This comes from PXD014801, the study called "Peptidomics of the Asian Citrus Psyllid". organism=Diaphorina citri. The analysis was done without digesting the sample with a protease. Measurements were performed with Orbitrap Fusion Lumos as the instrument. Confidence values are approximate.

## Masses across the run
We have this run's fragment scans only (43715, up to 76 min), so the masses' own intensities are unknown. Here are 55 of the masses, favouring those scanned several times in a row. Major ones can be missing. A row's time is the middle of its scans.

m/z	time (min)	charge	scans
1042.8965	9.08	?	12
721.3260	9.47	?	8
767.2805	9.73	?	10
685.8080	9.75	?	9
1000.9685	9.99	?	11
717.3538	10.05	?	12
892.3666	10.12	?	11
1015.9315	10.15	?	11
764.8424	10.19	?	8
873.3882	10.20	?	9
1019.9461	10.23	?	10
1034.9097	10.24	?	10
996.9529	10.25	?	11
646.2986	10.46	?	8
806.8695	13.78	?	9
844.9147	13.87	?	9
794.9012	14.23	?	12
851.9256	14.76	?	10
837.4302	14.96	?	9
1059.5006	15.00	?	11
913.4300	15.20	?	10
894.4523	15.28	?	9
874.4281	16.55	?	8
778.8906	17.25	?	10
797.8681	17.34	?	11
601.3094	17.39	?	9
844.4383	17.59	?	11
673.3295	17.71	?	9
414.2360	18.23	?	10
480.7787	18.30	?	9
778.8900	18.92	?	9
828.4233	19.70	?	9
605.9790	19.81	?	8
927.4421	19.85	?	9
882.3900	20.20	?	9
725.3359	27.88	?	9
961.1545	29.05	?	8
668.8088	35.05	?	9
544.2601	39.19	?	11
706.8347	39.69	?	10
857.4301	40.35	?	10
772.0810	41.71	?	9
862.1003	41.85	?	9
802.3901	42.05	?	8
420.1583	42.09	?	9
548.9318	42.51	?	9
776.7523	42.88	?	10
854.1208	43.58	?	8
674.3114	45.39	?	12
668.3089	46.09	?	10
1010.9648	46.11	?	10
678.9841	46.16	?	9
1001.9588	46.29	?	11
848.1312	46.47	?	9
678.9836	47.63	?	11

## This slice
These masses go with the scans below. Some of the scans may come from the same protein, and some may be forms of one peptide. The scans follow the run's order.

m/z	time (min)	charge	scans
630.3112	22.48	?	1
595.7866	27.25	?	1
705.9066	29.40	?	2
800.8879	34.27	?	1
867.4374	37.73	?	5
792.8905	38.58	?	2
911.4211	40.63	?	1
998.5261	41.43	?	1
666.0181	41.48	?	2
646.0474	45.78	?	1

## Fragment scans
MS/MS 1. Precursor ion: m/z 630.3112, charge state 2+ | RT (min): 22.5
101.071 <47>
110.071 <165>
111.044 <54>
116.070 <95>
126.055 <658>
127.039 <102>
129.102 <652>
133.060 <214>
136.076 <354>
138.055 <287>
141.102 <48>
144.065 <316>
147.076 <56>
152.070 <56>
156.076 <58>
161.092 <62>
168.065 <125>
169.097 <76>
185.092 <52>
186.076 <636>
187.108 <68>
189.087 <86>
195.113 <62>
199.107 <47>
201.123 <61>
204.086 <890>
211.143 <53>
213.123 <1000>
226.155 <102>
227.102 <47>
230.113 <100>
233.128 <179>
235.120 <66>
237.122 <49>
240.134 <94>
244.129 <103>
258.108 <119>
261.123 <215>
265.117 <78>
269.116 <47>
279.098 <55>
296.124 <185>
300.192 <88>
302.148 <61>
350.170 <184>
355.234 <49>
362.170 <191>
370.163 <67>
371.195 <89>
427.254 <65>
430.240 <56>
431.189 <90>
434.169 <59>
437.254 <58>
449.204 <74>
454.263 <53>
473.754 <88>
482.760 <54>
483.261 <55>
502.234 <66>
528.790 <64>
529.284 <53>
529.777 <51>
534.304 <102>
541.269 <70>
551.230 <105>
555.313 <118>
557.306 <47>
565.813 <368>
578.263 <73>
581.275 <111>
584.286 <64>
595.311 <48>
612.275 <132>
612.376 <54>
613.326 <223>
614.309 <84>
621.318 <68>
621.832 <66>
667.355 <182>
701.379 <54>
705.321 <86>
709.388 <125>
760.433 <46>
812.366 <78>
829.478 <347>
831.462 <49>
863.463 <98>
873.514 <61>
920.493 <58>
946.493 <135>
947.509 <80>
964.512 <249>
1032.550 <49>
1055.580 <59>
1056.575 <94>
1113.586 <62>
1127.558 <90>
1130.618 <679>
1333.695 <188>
Candidate peptides:
  KPLDTPGPGTYN: 0.90
Fragment assignments: y1 at 133.060, y2 at 296.124, y7 at 705.321, b2 at 226.155, b4 at 454.263, b5 at 555.313, b7 at 709.388, b9 at 863.463, b10 at 964.512, b10++ at 482.760, y2-NH3 at 279.098, b10-H2O at 946.493, b10-H2O++ at 473.754, p-H2O++ at 621.318, immonium Y at 136.076, b10++ M+1 at 483.261

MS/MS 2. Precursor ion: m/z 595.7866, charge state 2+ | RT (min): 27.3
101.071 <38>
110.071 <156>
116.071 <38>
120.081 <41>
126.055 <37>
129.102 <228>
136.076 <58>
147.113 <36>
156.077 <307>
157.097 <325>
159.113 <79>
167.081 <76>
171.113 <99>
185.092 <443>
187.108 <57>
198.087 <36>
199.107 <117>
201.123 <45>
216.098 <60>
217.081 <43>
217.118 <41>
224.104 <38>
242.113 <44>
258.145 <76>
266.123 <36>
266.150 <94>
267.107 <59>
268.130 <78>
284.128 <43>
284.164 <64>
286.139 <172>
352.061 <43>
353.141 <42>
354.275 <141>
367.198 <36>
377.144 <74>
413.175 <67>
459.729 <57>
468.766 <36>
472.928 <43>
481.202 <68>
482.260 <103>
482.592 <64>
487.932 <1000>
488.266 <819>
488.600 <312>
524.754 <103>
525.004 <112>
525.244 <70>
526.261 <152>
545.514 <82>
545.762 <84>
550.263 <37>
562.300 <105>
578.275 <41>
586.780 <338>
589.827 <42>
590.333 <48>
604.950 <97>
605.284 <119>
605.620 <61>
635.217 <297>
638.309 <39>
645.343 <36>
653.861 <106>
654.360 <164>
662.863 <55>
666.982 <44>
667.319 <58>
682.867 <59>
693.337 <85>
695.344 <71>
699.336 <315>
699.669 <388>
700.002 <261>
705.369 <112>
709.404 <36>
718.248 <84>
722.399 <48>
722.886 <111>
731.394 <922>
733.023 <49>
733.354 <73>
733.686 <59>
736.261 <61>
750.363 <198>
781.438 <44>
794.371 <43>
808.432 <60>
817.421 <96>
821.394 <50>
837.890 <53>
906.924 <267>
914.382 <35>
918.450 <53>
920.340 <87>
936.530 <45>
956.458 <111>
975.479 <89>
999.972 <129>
Candidate peptides:
  QSGPAGMGMGGLK: 0.90
Fragment assignments: y1 at 147.113, y6 at 562.300, y7 at 693.337, y8 at 750.363, y9 at 821.394, y10 at 918.450, y10++ at 459.729, y11 at 975.479, b2 at 216.098, y1-H2O at 129.102, b2-H2O at 198.087, b4-NH3 at 353.141, b6-NH3 at 481.202, a1 at 101.071, p-H2O++ at 586.780

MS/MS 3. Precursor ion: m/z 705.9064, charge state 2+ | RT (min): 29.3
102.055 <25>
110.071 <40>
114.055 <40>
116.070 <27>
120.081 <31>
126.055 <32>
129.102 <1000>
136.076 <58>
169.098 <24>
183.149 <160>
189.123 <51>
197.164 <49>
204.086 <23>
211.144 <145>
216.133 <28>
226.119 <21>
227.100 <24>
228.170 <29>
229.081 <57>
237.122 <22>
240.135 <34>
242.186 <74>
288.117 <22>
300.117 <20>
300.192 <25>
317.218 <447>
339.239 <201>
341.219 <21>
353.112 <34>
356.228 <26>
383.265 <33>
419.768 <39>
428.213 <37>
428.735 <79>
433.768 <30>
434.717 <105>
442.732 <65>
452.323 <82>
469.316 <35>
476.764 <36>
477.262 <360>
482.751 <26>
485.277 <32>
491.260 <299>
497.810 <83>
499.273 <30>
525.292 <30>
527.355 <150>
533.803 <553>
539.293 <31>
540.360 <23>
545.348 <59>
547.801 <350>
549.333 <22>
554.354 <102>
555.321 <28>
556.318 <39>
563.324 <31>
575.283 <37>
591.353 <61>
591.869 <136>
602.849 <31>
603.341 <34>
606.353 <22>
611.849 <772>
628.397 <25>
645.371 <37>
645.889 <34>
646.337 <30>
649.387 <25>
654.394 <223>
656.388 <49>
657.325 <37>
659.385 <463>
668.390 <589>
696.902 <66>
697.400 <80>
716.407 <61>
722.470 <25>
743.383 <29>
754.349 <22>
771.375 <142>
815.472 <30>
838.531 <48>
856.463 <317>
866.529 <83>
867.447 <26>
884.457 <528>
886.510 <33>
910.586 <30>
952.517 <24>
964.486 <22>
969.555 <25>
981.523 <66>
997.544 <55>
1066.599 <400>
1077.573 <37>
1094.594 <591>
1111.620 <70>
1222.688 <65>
Candidate peptides:
  (+42.01)-ADSGKRNIPIKLG: 0.99
Fragment assignments: y2 at 189.123, y3 at 317.218, y5 at 527.355, y8 at 910.586, y11++ at 591.869, y12++ at 649.387, b1 at 114.055, b2 at 229.081, b6 at 657.325, b7 at 771.375, b8 at 884.457, b8++ at 442.732, b9++ at 491.260, b10 at 1094.594, b10++ at 547.801, b11 at 1222.688, b11++ at 611.849, b12++ at 668.390, y3-NH3 at 300.192, b7-NH3 at 754.349, b9-NH3 at 964.486, b10-NH3 at 1077.573, b10-NH3++ at 539.293, b11-H2O++ at 602.849, b11-NH3++ at 603.341, b12-H2O++ at 659.385, a3 at 288.117, a7 at 743.383, a8 at 856.463, a10 at 1066.599, p-H2O++ at 696.902, p-NH3++ at 697.400, IP-CO internal at 183.149, IP internal at 211.144, IK internal at 242.186, PIK internal at 339.239, IPIK internal at 452.323

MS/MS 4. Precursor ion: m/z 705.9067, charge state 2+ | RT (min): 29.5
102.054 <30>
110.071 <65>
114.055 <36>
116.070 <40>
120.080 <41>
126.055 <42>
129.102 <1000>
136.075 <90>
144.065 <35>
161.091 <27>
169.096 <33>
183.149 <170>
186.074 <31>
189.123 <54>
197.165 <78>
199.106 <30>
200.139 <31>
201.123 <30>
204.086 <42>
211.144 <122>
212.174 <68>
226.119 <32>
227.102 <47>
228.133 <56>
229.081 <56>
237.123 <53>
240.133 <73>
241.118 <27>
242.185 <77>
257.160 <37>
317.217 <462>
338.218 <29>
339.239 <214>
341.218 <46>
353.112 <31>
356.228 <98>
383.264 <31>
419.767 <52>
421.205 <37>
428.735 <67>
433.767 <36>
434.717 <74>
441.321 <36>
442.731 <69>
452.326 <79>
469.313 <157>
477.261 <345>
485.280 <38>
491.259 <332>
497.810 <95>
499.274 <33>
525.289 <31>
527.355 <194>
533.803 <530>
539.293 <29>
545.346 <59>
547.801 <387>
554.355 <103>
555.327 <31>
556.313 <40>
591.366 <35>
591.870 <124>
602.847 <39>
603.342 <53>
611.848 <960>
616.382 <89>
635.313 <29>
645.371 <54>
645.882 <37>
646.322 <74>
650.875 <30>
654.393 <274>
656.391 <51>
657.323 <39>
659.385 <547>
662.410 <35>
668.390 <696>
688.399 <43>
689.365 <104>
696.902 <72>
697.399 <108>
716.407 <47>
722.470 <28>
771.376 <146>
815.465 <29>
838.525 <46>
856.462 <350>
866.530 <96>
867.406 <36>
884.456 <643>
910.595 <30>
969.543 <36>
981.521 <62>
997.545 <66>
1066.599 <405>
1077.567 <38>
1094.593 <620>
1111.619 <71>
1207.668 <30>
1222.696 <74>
The same precursor as scan 3 and at about the same time. The peaks in common include scan 3's b10++, b11, b11++, b12++, y2, y3, y5 and y11++.
Candidate peptides:
  (+42.01)-ADSGKRNIPIKLG: 0.99
Fragment assignments: y2 at 189.123, y3 at 317.217, y5 at 527.355, y11++ at 591.870, b1 at 114.055, b2 at 229.081, b6 at 657.323, b7 at 771.376, b8 at 884.456, b8++ at 442.731, b9 at 981.521, b9++ at 491.259, b10 at 1094.593, b10++ at 547.801, b11 at 1222.696, b11++ at 611.848, b12++ at 668.390, b10-NH3 at 1077.567, b10-NH3++ at 539.293, b11-H2O++ at 602.847, b11-NH3++ at 603.342, b12-H2O++ at 659.385, a8 at 856.462, a10 at 1066.599, p-H2O++ at 696.902, p-NH3++ at 697.399, IP-CO internal at 183.149, NI-CO internal at 200.139, IP internal at 211.144, NI internal at 228.133, IK internal at 242.185, PIK internal at 339.239, IPIK internal at 452.326

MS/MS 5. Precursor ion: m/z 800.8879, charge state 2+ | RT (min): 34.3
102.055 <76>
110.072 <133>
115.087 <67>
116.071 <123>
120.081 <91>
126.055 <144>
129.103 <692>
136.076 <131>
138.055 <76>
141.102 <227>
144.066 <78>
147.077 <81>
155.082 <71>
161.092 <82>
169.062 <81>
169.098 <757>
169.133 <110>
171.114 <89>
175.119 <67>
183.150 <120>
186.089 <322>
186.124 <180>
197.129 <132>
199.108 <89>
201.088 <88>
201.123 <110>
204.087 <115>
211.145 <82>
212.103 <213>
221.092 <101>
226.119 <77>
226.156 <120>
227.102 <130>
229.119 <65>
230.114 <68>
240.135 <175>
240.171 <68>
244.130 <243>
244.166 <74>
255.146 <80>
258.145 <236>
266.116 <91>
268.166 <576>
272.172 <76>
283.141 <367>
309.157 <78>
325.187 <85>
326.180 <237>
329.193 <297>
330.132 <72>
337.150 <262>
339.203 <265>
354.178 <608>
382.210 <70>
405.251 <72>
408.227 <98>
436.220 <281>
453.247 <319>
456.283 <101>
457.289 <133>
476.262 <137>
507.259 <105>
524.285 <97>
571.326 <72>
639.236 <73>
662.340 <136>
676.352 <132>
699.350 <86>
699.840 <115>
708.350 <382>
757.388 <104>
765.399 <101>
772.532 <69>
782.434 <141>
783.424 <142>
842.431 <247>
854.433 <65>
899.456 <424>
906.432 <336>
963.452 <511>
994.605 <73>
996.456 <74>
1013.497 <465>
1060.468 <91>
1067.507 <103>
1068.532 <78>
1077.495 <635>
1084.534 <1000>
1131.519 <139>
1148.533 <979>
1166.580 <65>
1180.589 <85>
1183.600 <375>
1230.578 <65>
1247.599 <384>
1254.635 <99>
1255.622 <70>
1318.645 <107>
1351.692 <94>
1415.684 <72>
Candidate peptides:
  ANPAVANGPM(+15.99)WFGPR: 0.98
Fragment assignments: y1 at 175.119, y2 at 272.172, y3 at 329.193, y4 at 476.262, y5 at 662.340, y7 at 906.432, y8 at 963.452, y9 at 1077.495, y10 at 1148.533, y11 at 1247.599, y12 at 1318.645, y13 at 1415.684, y13++ at 708.350, b2 at 186.089, b3 at 283.141, b4 at 354.178, b5 at 453.247, b6 at 524.285, y7-CH4SO at 842.431, y8-CH4SO at 899.456, y9-CH4SO at 1013.497, y9-NH3 at 1060.468, y10-CH4SO at 1084.534, y11-CH4SO at 1183.600, y11-NH3 at 1230.578, y12-CH4SO at 1254.635, y13-CH4SO at 1351.692, y13-CH4SO++ at 676.352, y13-NH3++ at 699.840, b2-NH3 at 169.062, b3-NH3 at 266.116, b4-NH3 at 337.150, b5-NH3 at 436.220, b6-NH3 at 507.259, a3 at 255.146, a4 at 326.180, PAV internal at 268.166, PAVA internal at 339.203, NPAV internal at 382.210, immonium F at 120.081

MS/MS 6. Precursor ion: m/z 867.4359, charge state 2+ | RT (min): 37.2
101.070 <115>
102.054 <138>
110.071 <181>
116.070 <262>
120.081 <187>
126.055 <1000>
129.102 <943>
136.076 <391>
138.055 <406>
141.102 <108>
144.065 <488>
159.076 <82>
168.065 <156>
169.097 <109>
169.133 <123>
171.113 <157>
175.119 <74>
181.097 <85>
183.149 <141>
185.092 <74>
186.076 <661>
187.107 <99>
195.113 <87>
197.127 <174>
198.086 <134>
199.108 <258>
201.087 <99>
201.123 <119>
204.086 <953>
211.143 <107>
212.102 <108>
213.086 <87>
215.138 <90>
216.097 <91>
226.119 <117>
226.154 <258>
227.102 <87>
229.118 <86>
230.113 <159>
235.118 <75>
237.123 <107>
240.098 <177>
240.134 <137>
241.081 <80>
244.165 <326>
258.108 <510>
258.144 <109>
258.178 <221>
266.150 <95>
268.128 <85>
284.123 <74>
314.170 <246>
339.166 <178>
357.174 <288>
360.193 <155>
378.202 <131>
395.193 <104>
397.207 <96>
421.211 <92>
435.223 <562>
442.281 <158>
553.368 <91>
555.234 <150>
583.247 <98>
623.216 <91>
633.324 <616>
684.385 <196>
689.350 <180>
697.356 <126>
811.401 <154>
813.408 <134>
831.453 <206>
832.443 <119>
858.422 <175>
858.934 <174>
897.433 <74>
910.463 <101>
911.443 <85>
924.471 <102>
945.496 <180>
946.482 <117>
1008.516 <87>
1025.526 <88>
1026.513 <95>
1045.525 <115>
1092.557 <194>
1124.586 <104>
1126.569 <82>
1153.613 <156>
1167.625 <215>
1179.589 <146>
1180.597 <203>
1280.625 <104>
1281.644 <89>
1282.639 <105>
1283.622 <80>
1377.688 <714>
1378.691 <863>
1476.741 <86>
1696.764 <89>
Candidate peptides:
  QEVPTSFNFGGQPLGR: 0.99
Fragment assignments: y1 at 175.119, y4 at 442.281, y7 at 684.385, y8 at 831.453, y9 at 945.496, y10 at 1092.557, y11 at 1179.589, y12 at 1280.625, y13 at 1377.688, y13++ at 689.350, y14 at 1476.741, b2 at 258.108, b3 at 357.174, b2-H2O at 240.098, b2-NH3 at 241.081, b3-H2O at 339.166, a1 at 101.070, a2 at 230.113, p-H2O++ at 858.422, p-NH3++ at 858.934, immonium E at 102.054, immonium F at 120.081, y11 M+1 at 1180.597, y13 M+1 at 1378.691

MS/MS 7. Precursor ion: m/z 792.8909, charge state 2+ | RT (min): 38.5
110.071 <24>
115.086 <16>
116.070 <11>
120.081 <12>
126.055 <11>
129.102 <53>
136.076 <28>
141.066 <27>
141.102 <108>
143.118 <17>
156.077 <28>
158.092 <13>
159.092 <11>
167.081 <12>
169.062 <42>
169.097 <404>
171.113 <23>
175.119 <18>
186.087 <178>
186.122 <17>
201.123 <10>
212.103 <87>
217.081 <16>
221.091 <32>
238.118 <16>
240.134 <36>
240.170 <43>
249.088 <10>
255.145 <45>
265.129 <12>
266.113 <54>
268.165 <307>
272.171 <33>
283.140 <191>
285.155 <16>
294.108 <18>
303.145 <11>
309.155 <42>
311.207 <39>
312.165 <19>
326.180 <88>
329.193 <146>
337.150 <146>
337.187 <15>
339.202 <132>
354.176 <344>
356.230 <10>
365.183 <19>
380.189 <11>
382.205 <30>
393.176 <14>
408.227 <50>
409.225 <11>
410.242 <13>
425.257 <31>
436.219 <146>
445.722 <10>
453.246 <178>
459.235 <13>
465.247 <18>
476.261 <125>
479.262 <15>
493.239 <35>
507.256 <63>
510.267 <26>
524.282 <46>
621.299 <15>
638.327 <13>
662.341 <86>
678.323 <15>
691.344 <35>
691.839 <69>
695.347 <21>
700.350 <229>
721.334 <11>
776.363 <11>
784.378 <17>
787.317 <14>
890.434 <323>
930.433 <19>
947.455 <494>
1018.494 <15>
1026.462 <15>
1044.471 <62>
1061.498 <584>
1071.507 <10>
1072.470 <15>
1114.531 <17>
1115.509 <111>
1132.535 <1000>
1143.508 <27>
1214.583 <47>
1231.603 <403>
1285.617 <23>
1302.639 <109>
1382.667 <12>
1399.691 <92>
Against scan 5, this peptide measures about 15.99 Da lighter. The peaks in common include scan 5's b4, b5, b6, y1, y2, y3, y4 and y5. Moved by the same mass: scan 5's y7 to 890.434, y8 to 947.455, y9 to 1061.498, y10 to 1132.535, y11 to 1231.603.
Candidate peptides:
  ANPAVANGPMWFGPR: 0.98
Fragment assignments: y1 at 175.119, y2 at 272.171, y3 at 329.193, y4 at 476.261, y5 at 662.341, y7 at 890.434, y7++ at 445.722, y8 at 947.455, y9 at 1061.498, y10 at 1132.535, y11 at 1231.603, y12 at 1302.639, y13 at 1399.691, y13++ at 700.350, b2 at 186.087, b3 at 283.140, b4 at 354.176, b5 at 453.246, b6 at 524.282, b7 at 638.327, b8 at 695.347, y3-NH3 at 312.165, y4-NH3 at 459.235, y8-NH3 at 930.433, y9-NH3 at 1044.471, y10-NH3 at 1115.509, y11-NH3 at 1214.583, y12-NH3 at 1285.617, y13-NH3 at 1382.667, y13-NH3++ at 691.839, b2-NH3 at 169.062, b3-H2O at 265.129, b3-NH3 at 266.113, b4-NH3 at 337.150, b5-NH3 at 436.219, b6-NH3 at 507.256, b7-NH3 at 621.299, b8-NH3 at 678.323, a2 at 158.092, a3 at 255.145, a4 at 326.180, p-NH3++ at 784.378, PA-CO internal at 141.102, AV-CO internal at 143.118, PA internal at 169.097, AV internal at 171.113, NP internal at 212.103, PAV internal at 268.165, VAN internal at 285.155, PAVA internal at 339.202, NPAV internal at 382.205, PAVANG internal at 510.267, immonium F at 120.081, immonium W at 159.092

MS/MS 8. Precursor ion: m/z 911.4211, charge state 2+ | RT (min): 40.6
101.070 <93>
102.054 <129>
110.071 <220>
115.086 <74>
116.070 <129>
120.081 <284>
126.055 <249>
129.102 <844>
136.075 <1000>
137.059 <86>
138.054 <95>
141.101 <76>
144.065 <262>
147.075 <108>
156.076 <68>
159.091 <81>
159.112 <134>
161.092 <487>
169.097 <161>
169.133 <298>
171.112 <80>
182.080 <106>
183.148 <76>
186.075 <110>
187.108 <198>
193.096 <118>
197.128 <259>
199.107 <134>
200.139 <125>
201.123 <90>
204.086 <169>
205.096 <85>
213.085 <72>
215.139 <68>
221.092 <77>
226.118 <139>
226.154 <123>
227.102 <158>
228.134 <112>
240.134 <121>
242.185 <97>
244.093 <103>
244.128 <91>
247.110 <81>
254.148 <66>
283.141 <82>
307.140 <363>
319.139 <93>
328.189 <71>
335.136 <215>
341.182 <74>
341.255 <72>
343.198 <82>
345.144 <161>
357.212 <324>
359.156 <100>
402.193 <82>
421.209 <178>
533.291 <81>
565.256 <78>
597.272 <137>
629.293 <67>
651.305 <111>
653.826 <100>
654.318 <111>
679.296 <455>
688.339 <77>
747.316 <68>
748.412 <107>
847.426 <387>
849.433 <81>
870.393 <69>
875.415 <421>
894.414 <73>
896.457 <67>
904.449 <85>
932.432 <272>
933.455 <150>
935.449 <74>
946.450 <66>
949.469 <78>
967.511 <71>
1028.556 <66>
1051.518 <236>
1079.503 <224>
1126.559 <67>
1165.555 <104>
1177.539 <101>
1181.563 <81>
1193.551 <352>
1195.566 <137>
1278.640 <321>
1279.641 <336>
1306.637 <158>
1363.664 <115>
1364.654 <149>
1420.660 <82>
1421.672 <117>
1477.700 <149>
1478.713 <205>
Candidate peptides:
  NMRYNPVGFNIGGGYY: 0.99
Fragment assignments: y1 at 182.080, y2 at 345.144, y6 at 629.293, b3 at 402.193, b4 at 565.256, b5 at 679.296, b7 at 875.415, b8 at 932.432, b9 at 1079.503, b10 at 1193.551, b10++ at 597.272, b11 at 1306.637, b11++ at 653.826, b12 at 1363.664, b13 at 1420.660, b14 at 1477.700, a5 at 651.305, a7 at 847.426, a8 at 904.449, a9 at 1051.518, a10 at 1165.555, a11 at 1278.640, IGG internal at 228.134, PVG internal at 254.148, GFN internal at 319.139, GGGY internal at 335.136, immonium F at 120.081, immonium Y at 136.075, a11 M+1 at 1279.641, b13 M+1 at 1421.672, b14 M+1 at 1478.713

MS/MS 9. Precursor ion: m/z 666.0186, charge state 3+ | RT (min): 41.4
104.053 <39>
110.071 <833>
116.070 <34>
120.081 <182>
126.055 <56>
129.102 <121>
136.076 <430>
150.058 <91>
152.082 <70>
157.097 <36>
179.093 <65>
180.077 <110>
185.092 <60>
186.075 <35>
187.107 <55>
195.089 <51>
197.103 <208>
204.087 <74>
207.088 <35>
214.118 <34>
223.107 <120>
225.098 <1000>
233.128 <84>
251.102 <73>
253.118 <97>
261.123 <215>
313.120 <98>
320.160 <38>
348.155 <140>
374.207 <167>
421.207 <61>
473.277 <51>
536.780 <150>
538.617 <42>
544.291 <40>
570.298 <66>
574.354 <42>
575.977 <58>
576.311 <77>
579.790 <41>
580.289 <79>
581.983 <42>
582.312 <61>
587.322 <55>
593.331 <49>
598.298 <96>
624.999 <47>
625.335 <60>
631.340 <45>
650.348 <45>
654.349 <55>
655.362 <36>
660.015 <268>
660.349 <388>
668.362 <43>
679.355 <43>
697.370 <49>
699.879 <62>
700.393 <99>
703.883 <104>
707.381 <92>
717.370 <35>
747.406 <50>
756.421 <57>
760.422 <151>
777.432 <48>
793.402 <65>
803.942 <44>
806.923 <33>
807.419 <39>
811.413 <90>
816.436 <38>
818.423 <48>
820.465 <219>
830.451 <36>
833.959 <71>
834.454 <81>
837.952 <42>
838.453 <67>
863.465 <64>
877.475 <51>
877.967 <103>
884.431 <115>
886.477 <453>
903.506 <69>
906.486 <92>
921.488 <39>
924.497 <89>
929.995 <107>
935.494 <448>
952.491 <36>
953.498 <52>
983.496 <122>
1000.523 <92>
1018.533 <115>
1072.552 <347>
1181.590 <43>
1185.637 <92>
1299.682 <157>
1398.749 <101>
Candidate peptides:
  HSPYIVNLHDINRAIFS: 0.99
Fragment assignments: y2 at 253.118, y6 at 707.381, y7 at 820.465, y8 at 935.494, y9 at 1072.552, y9++ at 536.780, y10 at 1185.637, y11 at 1299.682, y11++ at 650.348, y12 at 1398.749, y12++ at 699.879, y13++ at 756.421, y14++ at 837.952, y15++ at 886.477, y16++ at 929.995, b2 at 225.098, b5 at 598.298, b6 at 697.370, b7 at 811.413, b8 at 924.497, y5-NH3 at 576.311, y15-H2O++ at 877.475, y15-NH3++ at 877.967, y16-NH3++ at 921.488, b2-H2O at 207.088, b5-H2O at 580.289, b6-H2O at 679.355, b7-H2O at 793.402, b8-H2O at 906.486, b10-H2O++ at 579.790, b14-H2O++ at 806.923, b14-NH3++ at 807.419, b15-H2O++ at 863.465, a2 at 197.103, p-H2O+++ at 660.015, p-NH3+++ at 660.349, SP-CO internal at 157.097, SP internal at 185.092, VN internal at 214.118, PY-CO internal at 233.128, PY internal at 261.123, SPY internal at 348.155, PYI internal at 374.207, PYIV internal at 473.277, PYIVN internal at 587.322, immonium H at 110.071, immonium F at 120.081, immonium Y at 136.076, y14++ M+1 at 838.453

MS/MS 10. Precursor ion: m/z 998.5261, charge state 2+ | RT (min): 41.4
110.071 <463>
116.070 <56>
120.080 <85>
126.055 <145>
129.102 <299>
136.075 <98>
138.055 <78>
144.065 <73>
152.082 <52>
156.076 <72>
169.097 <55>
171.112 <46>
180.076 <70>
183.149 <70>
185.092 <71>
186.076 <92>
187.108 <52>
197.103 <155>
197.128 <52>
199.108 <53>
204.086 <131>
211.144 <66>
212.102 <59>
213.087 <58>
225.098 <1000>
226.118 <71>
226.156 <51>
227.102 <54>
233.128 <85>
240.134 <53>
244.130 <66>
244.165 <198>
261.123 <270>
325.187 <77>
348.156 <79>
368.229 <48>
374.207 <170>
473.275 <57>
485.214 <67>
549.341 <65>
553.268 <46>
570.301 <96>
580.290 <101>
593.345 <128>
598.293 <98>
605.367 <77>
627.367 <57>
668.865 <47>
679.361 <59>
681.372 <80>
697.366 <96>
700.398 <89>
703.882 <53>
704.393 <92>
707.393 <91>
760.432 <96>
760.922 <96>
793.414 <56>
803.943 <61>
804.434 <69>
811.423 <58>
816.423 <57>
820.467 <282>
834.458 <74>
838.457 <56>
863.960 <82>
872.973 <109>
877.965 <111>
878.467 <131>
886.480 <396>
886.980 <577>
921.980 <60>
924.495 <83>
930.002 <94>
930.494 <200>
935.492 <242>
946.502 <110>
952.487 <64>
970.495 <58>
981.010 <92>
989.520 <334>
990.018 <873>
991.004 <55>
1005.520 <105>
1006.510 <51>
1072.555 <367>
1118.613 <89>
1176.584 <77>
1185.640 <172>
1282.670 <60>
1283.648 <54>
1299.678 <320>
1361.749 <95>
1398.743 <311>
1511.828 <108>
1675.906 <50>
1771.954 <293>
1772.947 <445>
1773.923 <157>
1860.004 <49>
Same neutral mass as scan 9, in a different charge state and at about the same time. The peaks in common include that scan's y7, y8, y9, y10, y11, y12, y15++ and y16++.
Candidate peptides:
  HSPYIVNLHDINRAIFS: 0.99
Fragment assignments: y5 at 593.345, y6 at 707.393, y7 at 820.467, y8 at 935.492, y9 at 1072.555, y10 at 1185.640, y11 at 1299.678, y12 at 1398.743, y13 at 1511.828, y15 at 1771.954, y15++ at 886.480, y16++ at 930.002, b2 at 225.098, b4 at 485.214, b5 at 598.293, b6 at 697.366, b7 at 811.423, b8 at 924.495, b10 at 1176.584, y11-NH3 at 1282.670, y15-NH3++ at 877.965, b5-H2O at 580.290, b6-H2O at 679.361, b7-H2O at 793.414, b15-NH3++ at 863.960, a2 at 197.103, a5 at 570.301, p-H2O++ at 989.520, p-NH3++ at 990.018, SP internal at 185.092, PY-CO internal at 233.128, PY internal at 261.123, SPY internal at 348.156, PYI internal at 374.207, PYIV internal at 473.275, immonium H at 110.071, immonium F at 120.080, immonium Y at 136.075, y15-NH3++ M+1 at 878.467, y15++ M+1 at 886.980, y15 M+1 at 1772.947

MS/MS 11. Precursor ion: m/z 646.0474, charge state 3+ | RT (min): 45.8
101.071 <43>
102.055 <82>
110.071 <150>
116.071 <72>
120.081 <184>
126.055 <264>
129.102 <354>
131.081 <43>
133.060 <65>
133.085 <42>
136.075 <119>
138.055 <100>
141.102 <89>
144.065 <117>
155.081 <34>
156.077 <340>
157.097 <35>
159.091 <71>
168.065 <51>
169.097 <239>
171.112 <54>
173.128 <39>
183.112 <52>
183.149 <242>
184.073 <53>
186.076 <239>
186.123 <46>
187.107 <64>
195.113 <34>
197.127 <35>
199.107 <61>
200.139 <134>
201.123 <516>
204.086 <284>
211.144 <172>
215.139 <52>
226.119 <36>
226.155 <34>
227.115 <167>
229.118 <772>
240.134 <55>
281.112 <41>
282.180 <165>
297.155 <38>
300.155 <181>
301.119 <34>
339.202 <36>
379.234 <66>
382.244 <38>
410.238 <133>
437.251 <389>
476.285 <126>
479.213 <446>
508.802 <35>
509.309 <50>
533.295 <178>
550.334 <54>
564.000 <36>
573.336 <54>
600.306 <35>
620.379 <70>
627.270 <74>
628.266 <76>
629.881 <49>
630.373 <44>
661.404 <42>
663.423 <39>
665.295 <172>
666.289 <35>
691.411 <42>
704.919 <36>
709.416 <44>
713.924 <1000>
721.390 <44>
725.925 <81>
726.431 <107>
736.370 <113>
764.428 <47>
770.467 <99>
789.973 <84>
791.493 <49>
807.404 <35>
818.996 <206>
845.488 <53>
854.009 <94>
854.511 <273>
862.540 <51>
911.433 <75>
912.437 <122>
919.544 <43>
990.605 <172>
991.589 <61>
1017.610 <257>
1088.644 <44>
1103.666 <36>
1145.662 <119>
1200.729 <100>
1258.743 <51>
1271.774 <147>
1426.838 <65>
Candidate peptides:
  VEAPLPALGAPEKLIPIAH: 0.99
Fragment assignments: y1 at 156.077, y2 at 227.115, y4 at 437.251, y5 at 550.334, y6 at 663.423, y9 at 1017.610, y9++ at 509.309, y10 at 1088.644, y11 at 1145.662, y11++ at 573.336, y12 at 1258.743, y12++ at 629.881, y14 at 1426.838, y14++ at 713.924, y15++ at 770.467, y16++ at 818.996, y17++ at 854.511, b2 at 229.118, b3 at 300.155, y14-H2O++ at 704.919, b16-H2O++ at 789.973, a2 at 201.123, AP-CO internal at 141.102, AP internal at 169.097, LG internal at 171.112, PL-CO internal at 183.149, PL internal at 211.144, GAP internal at 226.119, APL internal at 282.180, PALG internal at 339.202, APLP internal at 379.234, PALGA internal at 410.238, immonium E at 102.055, immonium H at 110.071

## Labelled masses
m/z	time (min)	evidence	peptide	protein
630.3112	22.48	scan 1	KPLDTPGPGTYN	Flocculation protein FLO11-like (A0A3Q0IVL7)
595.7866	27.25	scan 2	QSGPAGMGMGGLK	Sex-lethal homolog isoform X1 (A0A1S3D7X3)
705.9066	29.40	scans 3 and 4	(+42.01)-ADSGKRNIPIKLG	Alpha-crystallin B chain (A0A1S4EMS5)
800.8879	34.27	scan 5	ANPAVANGPM(+15.99)WFGPR	Neuropeptide PK (A0A2U9PFZ4)
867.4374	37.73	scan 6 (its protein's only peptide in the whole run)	QEVPTSFNFGGQPLGR	Importin-7-like (A0A3Q0J867) (rests on one peptide)
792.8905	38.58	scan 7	ANPAVANGPMWFGPR	Neuropeptide PK (A0A2U9PFZ4)
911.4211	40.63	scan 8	NMRYNPVGFNIGGGYY	Sex-lethal homolog isoform X1 (A0A1S3D7X3)
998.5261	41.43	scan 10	HSPYIVNLHDINRAIFS	Flocculation protein FLO11-like (A0A3Q0IVL7)
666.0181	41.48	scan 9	HSPYIVNLHDINRAIFS	Flocculation protein FLO11-like (A0A3Q0IVL7)
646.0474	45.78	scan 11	VEAPLPALGAPEKLIPIAH	Alpha-crystallin B chain (A0A1S4EMS5)

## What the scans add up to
- Scans 1, 9 and 10: 2 peptides of Flocculation protein FLO11-like (LOC103510466, A0A3Q0IVL7). These scans cover residues 701-712 and 766-782 of its 782 residues.
- Scans 2 and 8: 2 peptides of Sex-lethal homolog isoform X1 (LOC103513155, A0A1S3D7X3). These scans cover residues 197-209 and 274-289 of its 289 residues.
- Scans 3, 4 and 11: 2 peptides of Alpha-crystallin B chain (LOC103518597, A0A1S4EMS5). These scans cover residues 2-14 and 176-194 of its 194 residues.